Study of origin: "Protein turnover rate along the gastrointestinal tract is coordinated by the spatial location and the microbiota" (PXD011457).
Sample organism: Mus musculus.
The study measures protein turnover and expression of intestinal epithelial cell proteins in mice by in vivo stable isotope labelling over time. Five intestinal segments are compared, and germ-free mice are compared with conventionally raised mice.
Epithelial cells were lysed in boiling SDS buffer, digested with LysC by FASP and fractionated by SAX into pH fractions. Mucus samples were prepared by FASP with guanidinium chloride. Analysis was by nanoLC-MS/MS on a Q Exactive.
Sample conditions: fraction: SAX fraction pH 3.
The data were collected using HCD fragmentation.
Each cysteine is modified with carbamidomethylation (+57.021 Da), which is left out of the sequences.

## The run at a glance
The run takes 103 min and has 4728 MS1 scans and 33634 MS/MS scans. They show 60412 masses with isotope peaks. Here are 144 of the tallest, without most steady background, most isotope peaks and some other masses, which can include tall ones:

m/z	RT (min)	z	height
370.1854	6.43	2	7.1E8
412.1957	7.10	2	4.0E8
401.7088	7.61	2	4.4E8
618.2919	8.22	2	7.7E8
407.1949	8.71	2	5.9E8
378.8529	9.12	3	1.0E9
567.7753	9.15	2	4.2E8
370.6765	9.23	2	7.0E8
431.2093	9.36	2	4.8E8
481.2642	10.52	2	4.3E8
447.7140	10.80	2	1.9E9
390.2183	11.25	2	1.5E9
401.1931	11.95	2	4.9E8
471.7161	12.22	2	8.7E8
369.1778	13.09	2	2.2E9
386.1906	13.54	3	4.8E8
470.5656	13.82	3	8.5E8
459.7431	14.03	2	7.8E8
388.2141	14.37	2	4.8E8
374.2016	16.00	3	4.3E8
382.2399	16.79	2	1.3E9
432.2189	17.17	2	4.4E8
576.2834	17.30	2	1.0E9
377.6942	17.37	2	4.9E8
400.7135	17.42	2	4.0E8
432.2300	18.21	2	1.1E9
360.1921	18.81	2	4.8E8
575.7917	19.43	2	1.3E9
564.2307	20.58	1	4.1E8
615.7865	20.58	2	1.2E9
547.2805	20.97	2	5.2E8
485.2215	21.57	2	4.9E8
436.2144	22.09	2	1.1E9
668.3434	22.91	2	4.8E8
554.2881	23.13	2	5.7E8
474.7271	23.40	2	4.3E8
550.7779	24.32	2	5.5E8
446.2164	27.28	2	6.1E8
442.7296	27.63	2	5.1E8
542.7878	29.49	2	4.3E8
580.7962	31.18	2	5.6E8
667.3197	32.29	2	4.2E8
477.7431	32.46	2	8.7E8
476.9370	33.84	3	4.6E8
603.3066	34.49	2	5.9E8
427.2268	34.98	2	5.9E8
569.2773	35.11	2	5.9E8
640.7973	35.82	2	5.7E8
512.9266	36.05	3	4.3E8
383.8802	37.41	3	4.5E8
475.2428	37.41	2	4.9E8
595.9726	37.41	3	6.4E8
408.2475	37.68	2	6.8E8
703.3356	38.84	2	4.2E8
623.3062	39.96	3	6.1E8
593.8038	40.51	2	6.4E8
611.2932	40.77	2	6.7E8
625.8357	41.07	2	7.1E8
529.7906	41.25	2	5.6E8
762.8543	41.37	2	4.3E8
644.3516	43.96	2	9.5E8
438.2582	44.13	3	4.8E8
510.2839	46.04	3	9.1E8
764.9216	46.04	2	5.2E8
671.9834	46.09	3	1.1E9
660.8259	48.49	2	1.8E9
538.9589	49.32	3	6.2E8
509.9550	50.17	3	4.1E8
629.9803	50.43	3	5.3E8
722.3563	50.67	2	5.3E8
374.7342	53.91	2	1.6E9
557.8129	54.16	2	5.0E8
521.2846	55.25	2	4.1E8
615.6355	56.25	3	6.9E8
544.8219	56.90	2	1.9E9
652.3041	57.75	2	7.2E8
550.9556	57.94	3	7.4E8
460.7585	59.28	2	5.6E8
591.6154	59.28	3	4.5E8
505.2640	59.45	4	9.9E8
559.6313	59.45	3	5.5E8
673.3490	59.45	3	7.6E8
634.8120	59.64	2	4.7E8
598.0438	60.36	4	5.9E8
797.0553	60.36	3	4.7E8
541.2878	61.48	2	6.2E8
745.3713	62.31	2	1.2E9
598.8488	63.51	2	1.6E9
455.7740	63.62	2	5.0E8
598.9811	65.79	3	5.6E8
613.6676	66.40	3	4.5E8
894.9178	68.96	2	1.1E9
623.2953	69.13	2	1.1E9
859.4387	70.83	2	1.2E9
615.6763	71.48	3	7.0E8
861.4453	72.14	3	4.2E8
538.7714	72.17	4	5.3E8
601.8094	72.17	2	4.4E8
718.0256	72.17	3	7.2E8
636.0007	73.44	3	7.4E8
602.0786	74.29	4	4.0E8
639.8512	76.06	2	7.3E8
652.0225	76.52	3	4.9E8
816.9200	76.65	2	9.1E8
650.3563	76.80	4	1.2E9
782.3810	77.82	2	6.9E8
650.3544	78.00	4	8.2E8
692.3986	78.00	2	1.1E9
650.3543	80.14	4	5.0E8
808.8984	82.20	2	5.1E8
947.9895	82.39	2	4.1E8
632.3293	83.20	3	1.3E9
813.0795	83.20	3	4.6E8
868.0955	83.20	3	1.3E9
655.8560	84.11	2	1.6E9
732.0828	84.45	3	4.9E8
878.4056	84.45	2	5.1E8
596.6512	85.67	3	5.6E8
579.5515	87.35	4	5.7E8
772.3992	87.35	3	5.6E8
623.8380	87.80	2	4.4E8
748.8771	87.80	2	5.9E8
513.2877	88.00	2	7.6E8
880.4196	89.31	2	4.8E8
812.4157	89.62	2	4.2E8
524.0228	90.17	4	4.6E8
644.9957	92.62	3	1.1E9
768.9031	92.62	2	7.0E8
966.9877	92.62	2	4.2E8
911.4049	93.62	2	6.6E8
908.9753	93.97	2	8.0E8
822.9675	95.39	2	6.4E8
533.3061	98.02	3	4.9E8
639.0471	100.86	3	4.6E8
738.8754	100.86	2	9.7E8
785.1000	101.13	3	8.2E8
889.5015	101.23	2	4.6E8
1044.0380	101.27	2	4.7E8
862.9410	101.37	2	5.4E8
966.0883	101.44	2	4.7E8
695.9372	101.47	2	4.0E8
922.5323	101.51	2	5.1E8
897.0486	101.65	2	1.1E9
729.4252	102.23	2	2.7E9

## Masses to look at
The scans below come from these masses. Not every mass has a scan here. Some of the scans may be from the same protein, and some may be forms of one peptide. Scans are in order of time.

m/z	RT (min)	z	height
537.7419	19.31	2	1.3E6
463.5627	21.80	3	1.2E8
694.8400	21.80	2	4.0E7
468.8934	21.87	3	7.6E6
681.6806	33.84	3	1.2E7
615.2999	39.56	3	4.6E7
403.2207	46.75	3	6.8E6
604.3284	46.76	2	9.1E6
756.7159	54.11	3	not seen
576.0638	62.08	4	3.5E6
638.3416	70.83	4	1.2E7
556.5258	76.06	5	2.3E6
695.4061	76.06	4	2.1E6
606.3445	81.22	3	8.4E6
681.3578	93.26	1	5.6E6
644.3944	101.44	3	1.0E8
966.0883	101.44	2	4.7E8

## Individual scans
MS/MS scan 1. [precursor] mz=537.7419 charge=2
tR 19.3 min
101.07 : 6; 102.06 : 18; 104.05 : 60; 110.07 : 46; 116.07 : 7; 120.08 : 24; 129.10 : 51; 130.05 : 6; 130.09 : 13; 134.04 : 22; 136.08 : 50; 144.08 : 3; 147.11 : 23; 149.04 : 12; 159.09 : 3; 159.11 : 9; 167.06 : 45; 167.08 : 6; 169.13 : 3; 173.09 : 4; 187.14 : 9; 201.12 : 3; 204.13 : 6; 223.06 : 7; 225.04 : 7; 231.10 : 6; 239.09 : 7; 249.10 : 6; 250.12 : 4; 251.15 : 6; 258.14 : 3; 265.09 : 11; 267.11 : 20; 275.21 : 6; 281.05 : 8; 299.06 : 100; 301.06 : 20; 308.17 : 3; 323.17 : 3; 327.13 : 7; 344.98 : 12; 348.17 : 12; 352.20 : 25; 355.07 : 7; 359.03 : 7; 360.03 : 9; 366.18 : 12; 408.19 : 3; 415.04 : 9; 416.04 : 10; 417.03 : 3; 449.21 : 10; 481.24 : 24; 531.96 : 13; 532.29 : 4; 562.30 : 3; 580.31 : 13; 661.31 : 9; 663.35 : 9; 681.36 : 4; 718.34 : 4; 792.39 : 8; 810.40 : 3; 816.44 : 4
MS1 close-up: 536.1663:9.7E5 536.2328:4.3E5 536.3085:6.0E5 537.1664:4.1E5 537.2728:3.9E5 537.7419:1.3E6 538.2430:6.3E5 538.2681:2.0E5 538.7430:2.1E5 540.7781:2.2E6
Best candidate: TIHEVTEMD
Confidence: almost certain
Fragment annotation: 102.06 = immonium E | 104.05 = immonium M | 110.07 = immonium H | 134.04 = y1 | 187.14 = a2 | 265.09 = y2 | 348.17 = internal HEV-H2O | 352.20 = b3 | 366.18 = internal HEV | 481.24 = b4 | 562.30 = b5-H2O | 580.31 = b5 | 663.35 = b6-H2O | 681.36 = b6 | 792.39 = b7-H2O | 810.40 = b7

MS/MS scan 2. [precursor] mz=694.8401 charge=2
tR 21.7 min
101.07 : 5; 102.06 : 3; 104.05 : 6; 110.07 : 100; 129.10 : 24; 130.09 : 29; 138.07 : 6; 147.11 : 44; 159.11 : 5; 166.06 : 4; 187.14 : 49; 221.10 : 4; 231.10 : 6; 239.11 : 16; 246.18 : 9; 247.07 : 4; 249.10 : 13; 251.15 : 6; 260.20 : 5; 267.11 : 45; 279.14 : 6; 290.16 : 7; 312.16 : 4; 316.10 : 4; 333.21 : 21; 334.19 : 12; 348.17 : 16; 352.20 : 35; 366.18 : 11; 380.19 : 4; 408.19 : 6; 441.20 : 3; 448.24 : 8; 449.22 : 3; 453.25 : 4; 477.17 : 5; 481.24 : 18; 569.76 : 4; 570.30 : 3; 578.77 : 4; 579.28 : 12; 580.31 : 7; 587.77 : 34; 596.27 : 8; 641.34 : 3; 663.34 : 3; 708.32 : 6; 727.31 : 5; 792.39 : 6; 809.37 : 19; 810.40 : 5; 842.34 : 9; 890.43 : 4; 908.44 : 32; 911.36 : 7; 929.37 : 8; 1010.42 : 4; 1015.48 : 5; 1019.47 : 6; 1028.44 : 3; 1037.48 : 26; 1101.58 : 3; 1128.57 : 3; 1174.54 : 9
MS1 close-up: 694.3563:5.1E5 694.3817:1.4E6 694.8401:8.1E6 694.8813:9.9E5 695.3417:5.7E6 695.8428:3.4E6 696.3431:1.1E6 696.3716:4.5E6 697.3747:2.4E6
Relative to scan 1, the neutral mass is about 314.20 Da heavier. The peaks in common include scan 1's b3, b4, b5 and b7. Moved by the same mass: scan 1's y1 to 448.24 (y4 here), y2 to 579.28 (y5 here).
Best candidate: TIHEVTEMDSVK
Confidence: almost certain
Fragment annotation: 102.06 = immonium E | 104.05 = immonium M | 110.07 = immonium H | 129.10 = y1-H2O | 130.09 = y1-NH3 | 147.11 = y1 | 187.14 = a2 | 231.10 = internal TE | 239.11 = internal HE-CO | 246.18 = y2 | 247.07 = internal MD | 249.10 = internal HE-H2O | 251.15 = internal IH | 267.11 = internal HE | 333.21 = y3 | 334.19 = b3-H2O | 348.17 = internal HEV-H2O | 352.20 = b3 | 366.18 = internal HEV | 380.19 = internal IHE | 448.24 = y4 | 453.25 = a4 | 477.17 = internal TEMD | 481.24 = b4 | 578.77 = y10-H2O^2 | 579.28 = y5 | 580.31 = b5 | 587.77 = y10^2 | 663.34 = b6-H2O | 708.32 = y6 | 792.39 = b7-H2O | 809.37 = y7 | 810.40 = b7 | 890.43 = y8-H2O | 908.44 = y8 | 1019.47 = y9-H2O | 1037.48 = y9 | 1174.54 = y10

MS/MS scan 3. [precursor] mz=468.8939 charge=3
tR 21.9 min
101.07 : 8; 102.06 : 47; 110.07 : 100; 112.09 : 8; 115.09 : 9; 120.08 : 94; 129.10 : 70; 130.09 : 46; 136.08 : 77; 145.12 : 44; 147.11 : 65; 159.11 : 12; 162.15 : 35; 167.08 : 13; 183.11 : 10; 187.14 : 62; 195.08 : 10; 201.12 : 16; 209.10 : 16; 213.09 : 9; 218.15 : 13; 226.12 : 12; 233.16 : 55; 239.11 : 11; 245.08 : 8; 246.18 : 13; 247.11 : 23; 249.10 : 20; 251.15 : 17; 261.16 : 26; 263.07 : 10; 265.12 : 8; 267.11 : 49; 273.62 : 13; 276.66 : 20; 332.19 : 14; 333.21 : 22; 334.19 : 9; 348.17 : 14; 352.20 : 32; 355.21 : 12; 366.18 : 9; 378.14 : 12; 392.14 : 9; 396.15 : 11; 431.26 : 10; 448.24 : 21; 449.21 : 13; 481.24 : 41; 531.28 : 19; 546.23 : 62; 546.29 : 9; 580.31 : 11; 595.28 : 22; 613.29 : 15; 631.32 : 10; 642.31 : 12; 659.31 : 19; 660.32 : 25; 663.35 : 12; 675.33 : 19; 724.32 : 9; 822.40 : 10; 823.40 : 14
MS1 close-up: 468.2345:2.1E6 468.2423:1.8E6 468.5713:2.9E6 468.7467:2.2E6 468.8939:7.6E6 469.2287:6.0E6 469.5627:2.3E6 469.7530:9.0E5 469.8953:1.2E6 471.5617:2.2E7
Relative to scan 2, the neutral mass is about 15.99 Da heavier. Shared peaks include that scan's b3, b4, b5, y1, y2, y3 and y4. Shifted by that mass: that scan's y5 to 595.28, y6 to 724.32.
Best candidate: TIHEVTEM[+15.9949]DSVK
Confidence: almost certain
Fragment annotation: 102.06 = immonium E | 110.07 = immonium H | 129.10 = y1-H2O | 130.09 = y1-NH3 | 147.11 = y1 | 187.14 = a2 | 246.18 = y2 | 333.21 = y3 | 334.19 = b3-H2O | 348.17 = internal HEV-H2O | 352.20 = b3 | 366.18 = internal HEV | 448.24 = y4 | 481.24 = b4 | 531.28 = y5-CH4SO | 580.31 = b5 | 595.28 = y5 | 660.32 = y6-CH4SO | 663.35 = b6-H2O | 724.32 = y6
Probably mixed in: LFEDVANK, 2+, precursor 468.25. Ions: 261.16 = y2 | 332.19 = y3 | 431.26 = y4 | 546.29 = y5 | 675.33 = b6 | 822.40 = y7

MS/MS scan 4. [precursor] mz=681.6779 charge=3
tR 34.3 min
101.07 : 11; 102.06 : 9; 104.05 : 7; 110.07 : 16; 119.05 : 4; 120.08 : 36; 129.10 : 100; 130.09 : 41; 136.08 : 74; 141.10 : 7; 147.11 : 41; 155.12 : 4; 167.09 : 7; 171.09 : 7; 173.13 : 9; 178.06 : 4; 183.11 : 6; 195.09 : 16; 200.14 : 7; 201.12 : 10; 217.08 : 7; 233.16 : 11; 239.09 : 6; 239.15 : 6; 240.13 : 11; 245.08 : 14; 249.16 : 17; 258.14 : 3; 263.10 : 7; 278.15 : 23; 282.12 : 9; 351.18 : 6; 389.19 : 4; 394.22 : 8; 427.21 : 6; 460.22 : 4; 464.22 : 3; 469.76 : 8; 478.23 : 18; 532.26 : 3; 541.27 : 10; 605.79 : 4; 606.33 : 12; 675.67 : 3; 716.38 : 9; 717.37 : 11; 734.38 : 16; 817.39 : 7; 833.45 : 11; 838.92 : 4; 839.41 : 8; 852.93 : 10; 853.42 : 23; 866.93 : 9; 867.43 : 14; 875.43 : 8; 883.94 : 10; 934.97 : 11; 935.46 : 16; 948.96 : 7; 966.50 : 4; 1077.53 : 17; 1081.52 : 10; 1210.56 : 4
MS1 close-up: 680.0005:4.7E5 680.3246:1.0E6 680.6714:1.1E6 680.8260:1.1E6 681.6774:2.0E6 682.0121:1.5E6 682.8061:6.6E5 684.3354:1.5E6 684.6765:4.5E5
Best candidate: AKGHSLSDGLDEVQKAEMK
Confidence: almost certain
Fragment annotation: 101.07 = immonium Q | 102.06 = immonium E | 104.05 = immonium M | 110.07 = immonium H | 120.08 = b3-H2O^2 | 129.10 = y1-H2O | 130.09 = y1-NH3 | 147.11 = y1 | 167.09 = internal GH-CO | 173.13 = internal SL-CO | 183.11 = b2-NH3 | 195.09 = internal GH | 200.14 = b2 | 201.12 = internal SL | 217.08 = internal DE-CO | 239.15 = b3-H2O | 240.13 = b3-NH3 | 245.08 = internal DE | 278.15 = y2 | 282.12 = internal GHS | 389.19 = y3-H2O | 394.22 = b4 | 427.21 = b9^2 | 460.22 = y4-H2O | 464.22 = b5-NH3 | 478.23 = y4 | 532.26 = b11-H2O^2 | 541.27 = b11^2 | 605.79 = b12^2 | 606.33 = y5 | 675.67 = precursor-H2O^3 | 716.38 = y6-H2O | 717.37 = y6-NH3 | 734.38 = y6 | 833.45 = y7 | 853.42 = b9 | 948.96 = b18^2 | 966.50 = b10 | 1077.53 = y9 | 1081.52 = b11 | 1210.56 = b12

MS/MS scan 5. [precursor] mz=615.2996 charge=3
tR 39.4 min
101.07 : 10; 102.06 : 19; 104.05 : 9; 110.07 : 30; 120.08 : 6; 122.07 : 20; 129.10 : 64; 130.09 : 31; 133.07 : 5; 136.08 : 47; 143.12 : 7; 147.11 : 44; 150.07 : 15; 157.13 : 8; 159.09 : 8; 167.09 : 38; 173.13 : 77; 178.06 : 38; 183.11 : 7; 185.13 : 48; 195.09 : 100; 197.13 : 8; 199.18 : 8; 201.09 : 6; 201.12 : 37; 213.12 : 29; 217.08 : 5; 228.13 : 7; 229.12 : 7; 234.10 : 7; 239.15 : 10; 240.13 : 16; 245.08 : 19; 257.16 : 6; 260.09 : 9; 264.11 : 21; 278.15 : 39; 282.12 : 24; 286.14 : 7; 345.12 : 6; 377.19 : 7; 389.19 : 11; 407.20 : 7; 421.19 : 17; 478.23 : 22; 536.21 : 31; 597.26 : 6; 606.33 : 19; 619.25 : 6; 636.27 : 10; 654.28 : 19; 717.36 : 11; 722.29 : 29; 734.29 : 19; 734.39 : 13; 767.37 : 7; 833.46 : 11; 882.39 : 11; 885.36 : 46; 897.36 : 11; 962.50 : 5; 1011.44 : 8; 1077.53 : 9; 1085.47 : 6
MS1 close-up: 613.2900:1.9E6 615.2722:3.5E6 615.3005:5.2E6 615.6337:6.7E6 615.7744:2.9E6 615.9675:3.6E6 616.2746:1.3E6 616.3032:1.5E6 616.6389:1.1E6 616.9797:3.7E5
Compared with scan 4, the neutral mass is about 199.13 Da lighter. Shared peaks include scan 4's y1, y2, y4, y5, y6, y7 and y9. Shifted by that mass: that scan's b4 to 195.09 (b2 here), b9 to 654.28 (b7 here), b10 to 767.37 (b8 here), b11 to 882.39 (b9 here), b12 to 1011.44 (b10 here).
Best candidate: GHSLSDGLDEVQKAEMK
Confidence: almost certain
Fragment annotation: 101.07 = immonium Q | 102.06 = immonium E | 104.05 = immonium M | 110.07 = immonium H | 129.10 = y1-H2O | 130.09 = y1-NH3 | 147.11 = y1 | 167.09 = a2 | 173.13 = internal SL-CO | 183.11 = internal SL-H2O | 195.09 = b2 | 201.09 = internal AE | 201.12 = internal SL | 217.08 = internal DE-CO | 228.13 = internal VQ | 229.12 = internal LD | 245.08 = internal DE | 257.16 = internal QK | 260.09 = internal SDG | 264.11 = b3-H2O | 278.15 = y2 | 282.12 = b3 | 286.14 = internal DGL | 377.19 = b4-H2O | 389.19 = y3-H2O | 407.20 = y3 | 478.23 = y4 | 597.26 = b6 | 606.33 = y5 | 636.27 = b7-H2O | 654.28 = b7 | 717.36 = y6-NH3 | 734.39 = y6 | 767.37 = b8 | 833.46 = y7 | 882.39 = b9 | 962.50 = y8 | 1011.44 = b10 | 1077.53 = y9

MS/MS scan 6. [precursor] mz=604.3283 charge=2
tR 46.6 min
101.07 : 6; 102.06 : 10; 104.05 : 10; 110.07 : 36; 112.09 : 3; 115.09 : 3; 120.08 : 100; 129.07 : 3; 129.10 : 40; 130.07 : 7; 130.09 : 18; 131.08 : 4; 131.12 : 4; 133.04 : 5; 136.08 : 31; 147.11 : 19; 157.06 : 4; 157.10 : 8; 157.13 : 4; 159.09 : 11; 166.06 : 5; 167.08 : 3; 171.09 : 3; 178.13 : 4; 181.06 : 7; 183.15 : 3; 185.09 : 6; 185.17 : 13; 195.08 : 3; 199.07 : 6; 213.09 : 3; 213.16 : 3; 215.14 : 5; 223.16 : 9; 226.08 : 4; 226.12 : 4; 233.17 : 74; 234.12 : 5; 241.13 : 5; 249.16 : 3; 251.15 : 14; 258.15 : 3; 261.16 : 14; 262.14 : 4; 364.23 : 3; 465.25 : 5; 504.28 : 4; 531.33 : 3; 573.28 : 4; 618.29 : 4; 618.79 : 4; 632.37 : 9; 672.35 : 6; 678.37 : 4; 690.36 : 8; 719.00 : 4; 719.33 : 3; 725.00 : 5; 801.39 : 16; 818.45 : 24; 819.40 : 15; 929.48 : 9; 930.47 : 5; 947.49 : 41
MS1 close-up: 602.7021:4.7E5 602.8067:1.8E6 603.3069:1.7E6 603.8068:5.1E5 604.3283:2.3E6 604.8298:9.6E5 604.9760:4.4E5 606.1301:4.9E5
Best candidate: FIEWTRLDK
Confidence: almost certain
Fragment annotation: 102.06 = immonium E | 112.09 = immonium R-NH3 | 120.08 = immonium F | 129.10 = y1-H2O | 130.09 = y1-NH3 | 147.11 = y1 | 159.09 = immonium W | 233.17 = a2 | 261.16 = b2 | 262.14 = y2 | 465.25 = b7-NH3^2 | 531.33 = y4 | 573.28 = internal EWTR | 632.37 = y5 | 818.45 = y6 | 929.48 = b7-NH3 | 930.47 = y7-NH3 | 947.49 = y7

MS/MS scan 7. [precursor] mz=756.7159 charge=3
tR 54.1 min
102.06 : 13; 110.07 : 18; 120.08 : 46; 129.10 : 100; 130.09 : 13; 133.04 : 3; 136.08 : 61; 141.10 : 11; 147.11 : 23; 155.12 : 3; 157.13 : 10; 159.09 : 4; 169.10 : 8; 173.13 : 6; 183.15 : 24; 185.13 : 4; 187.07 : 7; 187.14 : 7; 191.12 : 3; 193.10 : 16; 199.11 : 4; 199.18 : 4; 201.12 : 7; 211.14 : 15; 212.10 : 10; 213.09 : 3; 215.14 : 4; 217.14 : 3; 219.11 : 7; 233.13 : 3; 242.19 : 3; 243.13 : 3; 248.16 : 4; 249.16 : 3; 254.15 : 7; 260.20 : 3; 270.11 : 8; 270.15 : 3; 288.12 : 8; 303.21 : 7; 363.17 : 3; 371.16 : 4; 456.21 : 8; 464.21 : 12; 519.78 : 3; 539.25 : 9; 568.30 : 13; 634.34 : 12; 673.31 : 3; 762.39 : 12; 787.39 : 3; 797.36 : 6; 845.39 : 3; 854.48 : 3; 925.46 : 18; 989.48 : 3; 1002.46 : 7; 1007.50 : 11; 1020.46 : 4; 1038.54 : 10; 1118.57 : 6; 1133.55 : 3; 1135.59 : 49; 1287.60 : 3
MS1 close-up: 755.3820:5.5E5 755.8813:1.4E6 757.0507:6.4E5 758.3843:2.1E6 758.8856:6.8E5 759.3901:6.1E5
Best candidate: GYKDPATGETIPLYQAMERK
Confidence: highly likely
Fragment annotation: 102.06 = immonium E | 129.10 = y1-H2O | 130.09 = y1-NH3 | 136.08 = immonium Y | 147.11 = y1 | 193.10 = a2 | 270.11 = internal TGE-H2O | 270.15 = internal PAT | 288.12 = internal TGE | 303.21 = y2 | 363.17 = internal YQA | 456.21 = internal PATGE | 464.21 = b4 | 519.78 = y8^2 | 568.30 = y9^2 | 634.34 = y5 | 762.39 = y6 | 925.46 = y7 | 1002.46 = b10-H2O | 1020.46 = b10 | 1038.54 = y8 | 1118.57 = y9-NH3 | 1133.55 = b11 | 1135.59 = y9

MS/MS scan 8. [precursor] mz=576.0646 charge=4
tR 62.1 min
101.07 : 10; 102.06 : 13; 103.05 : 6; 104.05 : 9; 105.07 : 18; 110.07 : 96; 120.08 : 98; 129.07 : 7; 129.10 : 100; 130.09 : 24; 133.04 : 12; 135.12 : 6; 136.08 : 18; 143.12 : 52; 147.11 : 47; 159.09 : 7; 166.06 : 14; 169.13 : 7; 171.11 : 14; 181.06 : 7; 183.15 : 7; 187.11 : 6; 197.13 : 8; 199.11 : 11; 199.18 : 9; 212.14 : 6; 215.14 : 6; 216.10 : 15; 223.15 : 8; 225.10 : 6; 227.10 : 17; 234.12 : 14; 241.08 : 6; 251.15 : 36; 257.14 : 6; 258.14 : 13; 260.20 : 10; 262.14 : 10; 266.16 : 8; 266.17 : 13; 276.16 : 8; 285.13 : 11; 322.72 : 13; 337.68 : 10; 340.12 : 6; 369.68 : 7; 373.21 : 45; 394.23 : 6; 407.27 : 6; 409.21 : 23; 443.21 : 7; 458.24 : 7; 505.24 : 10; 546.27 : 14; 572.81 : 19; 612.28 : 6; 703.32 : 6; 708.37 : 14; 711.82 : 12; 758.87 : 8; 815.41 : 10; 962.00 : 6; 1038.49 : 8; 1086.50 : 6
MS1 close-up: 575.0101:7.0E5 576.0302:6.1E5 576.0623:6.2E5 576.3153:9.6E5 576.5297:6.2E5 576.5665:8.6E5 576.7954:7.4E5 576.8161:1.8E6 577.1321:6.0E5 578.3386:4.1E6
Best candidate: LHKPPVDVGVDSREVEHFLK
Confidence: almost certain
Fragment annotation: 102.06 = immonium E | 110.07 = immonium H | 120.08 = immonium F | 129.10 = y1-H2O | 130.09 = y1-NH3 | 147.11 = y1 | 223.15 = a2 | 251.15 = b2 | 260.20 = y2 | 394.23 = b7^2 | 407.27 = y3 | 409.21 = internal PPVD | 572.81 = y9^2 | 708.37 = y12^2 | 815.41 = y14^2 | 962.00 = y17^2

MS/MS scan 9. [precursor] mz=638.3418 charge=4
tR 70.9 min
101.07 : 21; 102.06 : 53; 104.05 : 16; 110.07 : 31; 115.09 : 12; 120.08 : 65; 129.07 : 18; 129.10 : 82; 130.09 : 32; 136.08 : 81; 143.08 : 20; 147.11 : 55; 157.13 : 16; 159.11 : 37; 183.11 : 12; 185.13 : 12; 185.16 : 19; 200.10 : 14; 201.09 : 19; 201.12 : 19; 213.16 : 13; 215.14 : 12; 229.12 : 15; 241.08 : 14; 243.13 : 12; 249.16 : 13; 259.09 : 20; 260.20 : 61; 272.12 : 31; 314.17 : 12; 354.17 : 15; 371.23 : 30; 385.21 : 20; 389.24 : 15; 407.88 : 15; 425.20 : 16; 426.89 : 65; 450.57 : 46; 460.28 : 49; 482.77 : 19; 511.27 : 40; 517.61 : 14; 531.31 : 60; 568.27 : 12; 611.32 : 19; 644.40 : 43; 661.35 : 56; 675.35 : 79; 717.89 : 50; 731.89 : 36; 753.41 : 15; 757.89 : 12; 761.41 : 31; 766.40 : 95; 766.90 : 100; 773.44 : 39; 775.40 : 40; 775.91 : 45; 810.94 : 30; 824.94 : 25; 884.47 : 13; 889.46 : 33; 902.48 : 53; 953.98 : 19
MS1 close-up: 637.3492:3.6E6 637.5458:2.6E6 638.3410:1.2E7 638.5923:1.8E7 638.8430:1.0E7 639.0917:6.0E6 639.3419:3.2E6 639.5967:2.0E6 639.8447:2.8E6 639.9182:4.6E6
Best candidate: RAMLAQRHQEGALSVEELAAELK
Confidence: almost certain
Fragment annotation: 101.07 = immonium Q | 102.06 = immonium E | 104.05 = immonium M | 110.07 = immonium H | 115.09 = internal AA-CO | 129.07 = internal GA | 129.10 = y1-H2O | 130.09 = y1-NH3 | 143.08 = internal AA | 147.11 = y1 | 157.13 = internal LA-CO | 183.11 = internal LS-H2O | 185.13 = internal LA | 200.10 = internal AQ | 201.09 = internal AE | 201.12 = internal LS | 215.14 = internal EL-CO | 229.12 = internal VE | 241.08 = internal EE-H2O | 243.13 = internal EL | 259.09 = internal EE | 260.20 = y2 | 272.12 = internal AAE | 314.17 = internal ELA | 371.23 = y3-H2O | 385.21 = internal ELAA | 389.24 = y3 | 407.88 = b10^3 | 426.89 = b11^3 | 450.57 = b12^3 | 460.28 = y4 | 482.77 = b8^2 | 531.31 = y5 | 611.32 = b10^2 | 644.40 = y6 | 675.35 = b12^2 | 731.89 = b13^2 | 766.40 = b14-H2O^2 | 766.90 = b14-H2O^2 M+1 | 773.44 = y7 | 775.40 = b14^2 | 775.91 = b14^2 M+1 | 824.94 = b15^2 | 884.47 = y8-H2O | 889.46 = b16^2 | 902.48 = y8 | 953.98 = b17^2

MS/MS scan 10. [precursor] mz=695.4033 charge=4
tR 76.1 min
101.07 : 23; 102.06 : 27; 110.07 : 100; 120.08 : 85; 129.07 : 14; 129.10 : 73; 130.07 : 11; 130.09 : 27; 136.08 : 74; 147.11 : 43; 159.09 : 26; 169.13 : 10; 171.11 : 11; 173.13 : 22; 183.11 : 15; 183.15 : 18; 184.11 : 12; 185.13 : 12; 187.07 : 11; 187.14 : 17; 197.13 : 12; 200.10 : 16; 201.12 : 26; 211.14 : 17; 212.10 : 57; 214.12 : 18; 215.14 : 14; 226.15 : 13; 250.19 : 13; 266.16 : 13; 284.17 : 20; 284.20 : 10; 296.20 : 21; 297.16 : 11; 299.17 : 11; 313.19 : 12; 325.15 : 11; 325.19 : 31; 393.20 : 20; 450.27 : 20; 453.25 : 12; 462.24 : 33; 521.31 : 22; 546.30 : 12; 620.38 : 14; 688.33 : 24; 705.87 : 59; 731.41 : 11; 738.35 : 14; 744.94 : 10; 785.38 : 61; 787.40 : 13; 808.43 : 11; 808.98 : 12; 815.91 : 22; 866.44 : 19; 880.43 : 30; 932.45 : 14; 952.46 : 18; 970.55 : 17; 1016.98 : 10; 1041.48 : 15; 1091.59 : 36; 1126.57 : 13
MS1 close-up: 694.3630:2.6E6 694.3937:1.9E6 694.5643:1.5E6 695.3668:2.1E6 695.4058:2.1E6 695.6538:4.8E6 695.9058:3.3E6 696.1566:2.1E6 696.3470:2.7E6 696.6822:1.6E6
Best candidate: VTIAQGGVLPNIQAVLLPKKTESHHK
Confidence: highly likely
Fragment annotation: 101.07 = immonium Q | 102.06 = immonium E | 110.07 = immonium H | 129.10 = y1-H2O | 130.09 = y1-NH3 | 147.11 = y1 | 173.13 = a2 | 183.11 = b2-H2O | 201.12 = b2 | 214.12 = internal GGV | 266.16 = y2-H2O | 284.17 = y2 | 284.20 = internal AVL | 296.20 = b3-H2O | 299.17 = internal QAV | 313.19 = internal IAQ | 325.19 = internal LPN | 453.25 = internal PNIQ | 546.30 = y9^2 | 738.35 = y6 | 970.55 = y17^2 | 1091.59 = y9

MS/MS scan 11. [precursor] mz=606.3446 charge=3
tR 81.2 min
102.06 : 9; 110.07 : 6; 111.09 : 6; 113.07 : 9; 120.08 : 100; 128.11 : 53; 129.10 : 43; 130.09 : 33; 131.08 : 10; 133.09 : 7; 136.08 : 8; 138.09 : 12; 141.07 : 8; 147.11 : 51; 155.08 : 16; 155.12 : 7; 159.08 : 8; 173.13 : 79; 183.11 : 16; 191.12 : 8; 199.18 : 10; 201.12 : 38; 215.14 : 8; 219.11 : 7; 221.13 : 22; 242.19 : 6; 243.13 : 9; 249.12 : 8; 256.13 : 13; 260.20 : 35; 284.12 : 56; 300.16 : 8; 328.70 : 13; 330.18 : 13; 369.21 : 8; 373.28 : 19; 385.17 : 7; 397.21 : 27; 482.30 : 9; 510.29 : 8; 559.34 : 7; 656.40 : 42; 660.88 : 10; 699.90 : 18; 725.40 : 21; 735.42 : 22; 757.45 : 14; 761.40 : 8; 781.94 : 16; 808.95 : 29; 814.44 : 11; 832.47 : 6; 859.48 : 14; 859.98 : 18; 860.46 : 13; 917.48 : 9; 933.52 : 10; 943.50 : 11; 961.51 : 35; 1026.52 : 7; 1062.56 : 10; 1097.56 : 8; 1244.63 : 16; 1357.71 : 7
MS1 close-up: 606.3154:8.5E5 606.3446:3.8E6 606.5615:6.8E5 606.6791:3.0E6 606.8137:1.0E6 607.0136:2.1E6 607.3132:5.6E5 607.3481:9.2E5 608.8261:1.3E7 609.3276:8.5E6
Best candidate: VTFAGLRDTVTPGELLK
Confidence: almost certain
Fragment annotation: 102.06 = immonium E | 120.08 = immonium F | 129.10 = y1-H2O | 130.09 = y1-NH3 | 147.11 = y1 | 155.08 = internal PG | 173.13 = a2 | 183.11 = b2-H2O | 191.12 = internal FA-CO | 201.12 = b2 | 215.14 = internal EL-CO | 219.11 = internal FA | 221.13 = internal TF-CO | 242.19 = y2-H2O | 243.13 = internal EL | 249.12 = internal TF | 256.13 = internal TPG | 260.20 = y2 | 284.12 = internal PGE | 300.16 = internal GEL | 328.70 = y6^2 | 330.18 = b3-H2O | 373.28 = y3 | 385.17 = internal TPGE | 397.21 = internal PGEL | 510.29 = internal PGELL | 559.34 = y5 | 656.40 = y6 | 699.90 = y13^2 | 735.42 = y14^2 | 757.45 = y7 | 808.95 = y15^2 | 832.47 = a8 | 859.48 = y16^2 | 859.98 = y16^2 M+1 | 860.46 = b8 | 933.52 = a9 | 943.50 = b9-H2O | 961.51 = b9

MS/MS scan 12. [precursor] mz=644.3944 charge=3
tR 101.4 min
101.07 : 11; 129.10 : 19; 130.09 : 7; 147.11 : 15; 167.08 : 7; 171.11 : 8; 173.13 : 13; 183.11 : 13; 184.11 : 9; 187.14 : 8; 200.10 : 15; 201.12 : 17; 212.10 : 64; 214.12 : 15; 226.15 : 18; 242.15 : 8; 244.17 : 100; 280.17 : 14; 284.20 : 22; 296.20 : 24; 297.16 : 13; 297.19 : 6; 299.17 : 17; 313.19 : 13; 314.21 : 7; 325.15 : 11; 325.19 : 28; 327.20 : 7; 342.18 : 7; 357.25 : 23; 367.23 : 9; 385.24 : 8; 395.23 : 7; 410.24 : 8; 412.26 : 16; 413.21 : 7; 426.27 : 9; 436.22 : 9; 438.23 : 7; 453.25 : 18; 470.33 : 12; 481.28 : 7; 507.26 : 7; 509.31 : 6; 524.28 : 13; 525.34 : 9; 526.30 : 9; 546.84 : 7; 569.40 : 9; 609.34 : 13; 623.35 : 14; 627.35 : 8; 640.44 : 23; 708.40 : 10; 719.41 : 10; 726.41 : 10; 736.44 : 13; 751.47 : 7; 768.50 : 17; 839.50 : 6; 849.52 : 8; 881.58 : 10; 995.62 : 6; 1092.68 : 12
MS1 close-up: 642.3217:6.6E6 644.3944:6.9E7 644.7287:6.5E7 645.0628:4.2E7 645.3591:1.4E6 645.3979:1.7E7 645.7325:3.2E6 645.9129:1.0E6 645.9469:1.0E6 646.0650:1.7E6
Relative to scan 10, this peptide measures about 847.42 Da lighter. Shared peaks include scan 10's b2 and y1. Moved by the same mass, divided by the ion's charge: scan 10's y9 to 244.17 (y2 here), y17^2 to 546.84 (y10^2 here).
Best candidate: VTIAQGGVLPNIQAVLLPK
Confidence: almost certain
Fragment annotation: 101.07 = immonium Q | 129.10 = y1-H2O | 130.09 = y1-NH3 | 147.11 = y1 | 171.11 = internal AV | 173.13 = a2 | 183.11 = b2-H2O | 184.11 = internal PN-CO | 200.10 = internal AQ | 201.12 = b2 | 212.10 = internal PN | 214.12 = internal GGV | 226.15 = y2-H2O | 242.15 = internal IQ | 244.17 = y2 | 284.20 = internal AVL | 296.20 = b3-H2O | 299.17 = internal QAV | 313.19 = internal IAQ | 314.21 = b3 | 325.19 = internal LPN | 327.20 = internal GGVL | 342.18 = internal QGGV | 357.25 = y3 | 367.23 = b4-H2O | 385.24 = b4 | 412.26 = internal IQAV | 453.25 = internal PNIQ | 470.33 = y4 | 524.28 = internal PNIQA | 546.84 = y10^2 | 569.40 = y5 | 609.34 = b7-H2O | 623.35 = internal PNIQAV | 627.35 = b7 | 640.44 = y6 | 708.40 = b8-H2O | 726.41 = b8 | 751.47 = y7-NH3 | 768.50 = y7 | 839.50 = b9 | 881.58 = y8 | 995.62 = y9 | 1092.68 = y10

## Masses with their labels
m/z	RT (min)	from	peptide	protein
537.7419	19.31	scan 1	TIHEVTEMD	Eppk1
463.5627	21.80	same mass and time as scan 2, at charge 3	TIHEVTEMDSVK	Eppk1
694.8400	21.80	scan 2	TIHEVTEMDSVK	Eppk1
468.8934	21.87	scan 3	TIHEVTEM[+15.9949]DSVK	Eppk1
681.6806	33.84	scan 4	AKGHSLSDGLDEVQKAEMK	Mtx2
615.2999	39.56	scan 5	GHSLSDGLDEVQKAEMK	Mtx2
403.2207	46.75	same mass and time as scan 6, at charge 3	FIEWTRLDK	Serpinb6
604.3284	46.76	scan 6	FIEWTRLDK	Serpinb6
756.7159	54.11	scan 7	GYKDPATGETIPLYQAMERK	Eppk1
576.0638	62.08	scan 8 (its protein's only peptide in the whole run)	LHKPPVDVGVDSREVEHFLK	Slc16a3 (rests on one peptide)
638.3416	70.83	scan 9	RAMLAQRHQEGALSVEELAAELK	Eppk1
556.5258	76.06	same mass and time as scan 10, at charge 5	VTIAQGGVLPNIQAVLLPKKTESHHK	Hist1h2af (or a close relative)
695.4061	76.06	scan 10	VTIAQGGVLPNIQAVLLPKKTESHHK	Hist1h2af (or a close relative)
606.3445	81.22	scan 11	VTFAGLRDTVTPGELLK	Eppk1
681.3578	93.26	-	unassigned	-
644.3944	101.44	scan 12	VTIAQGGVLPNIQAVLLPK	Hist1h2af (or a close relative)
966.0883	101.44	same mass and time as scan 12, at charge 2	VTIAQGGVLPNIQAVLLPK	Hist1h2af (or a close relative)

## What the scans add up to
- Scans 1, 2, 3, 7, 9 and 11: 5 peptides of Epiplakin (Eppk1, Q8R0W0). These scans cover residues 532-554, 566-582, 1985-2004 and 2729-2740 of its 6548 residues.
- Scans 4 and 5: 2 peptides of Metaxin-2 (Mtx2, O88441). These scans cover residues 94-112 of its 263 residues.
- Scans 10 and 12: 2 peptides of Histone H2A type 1-F (Hist1h2af, Q8CGP5). These scans cover residues 101-126 of its 130 residues. Each could also come from a close relative.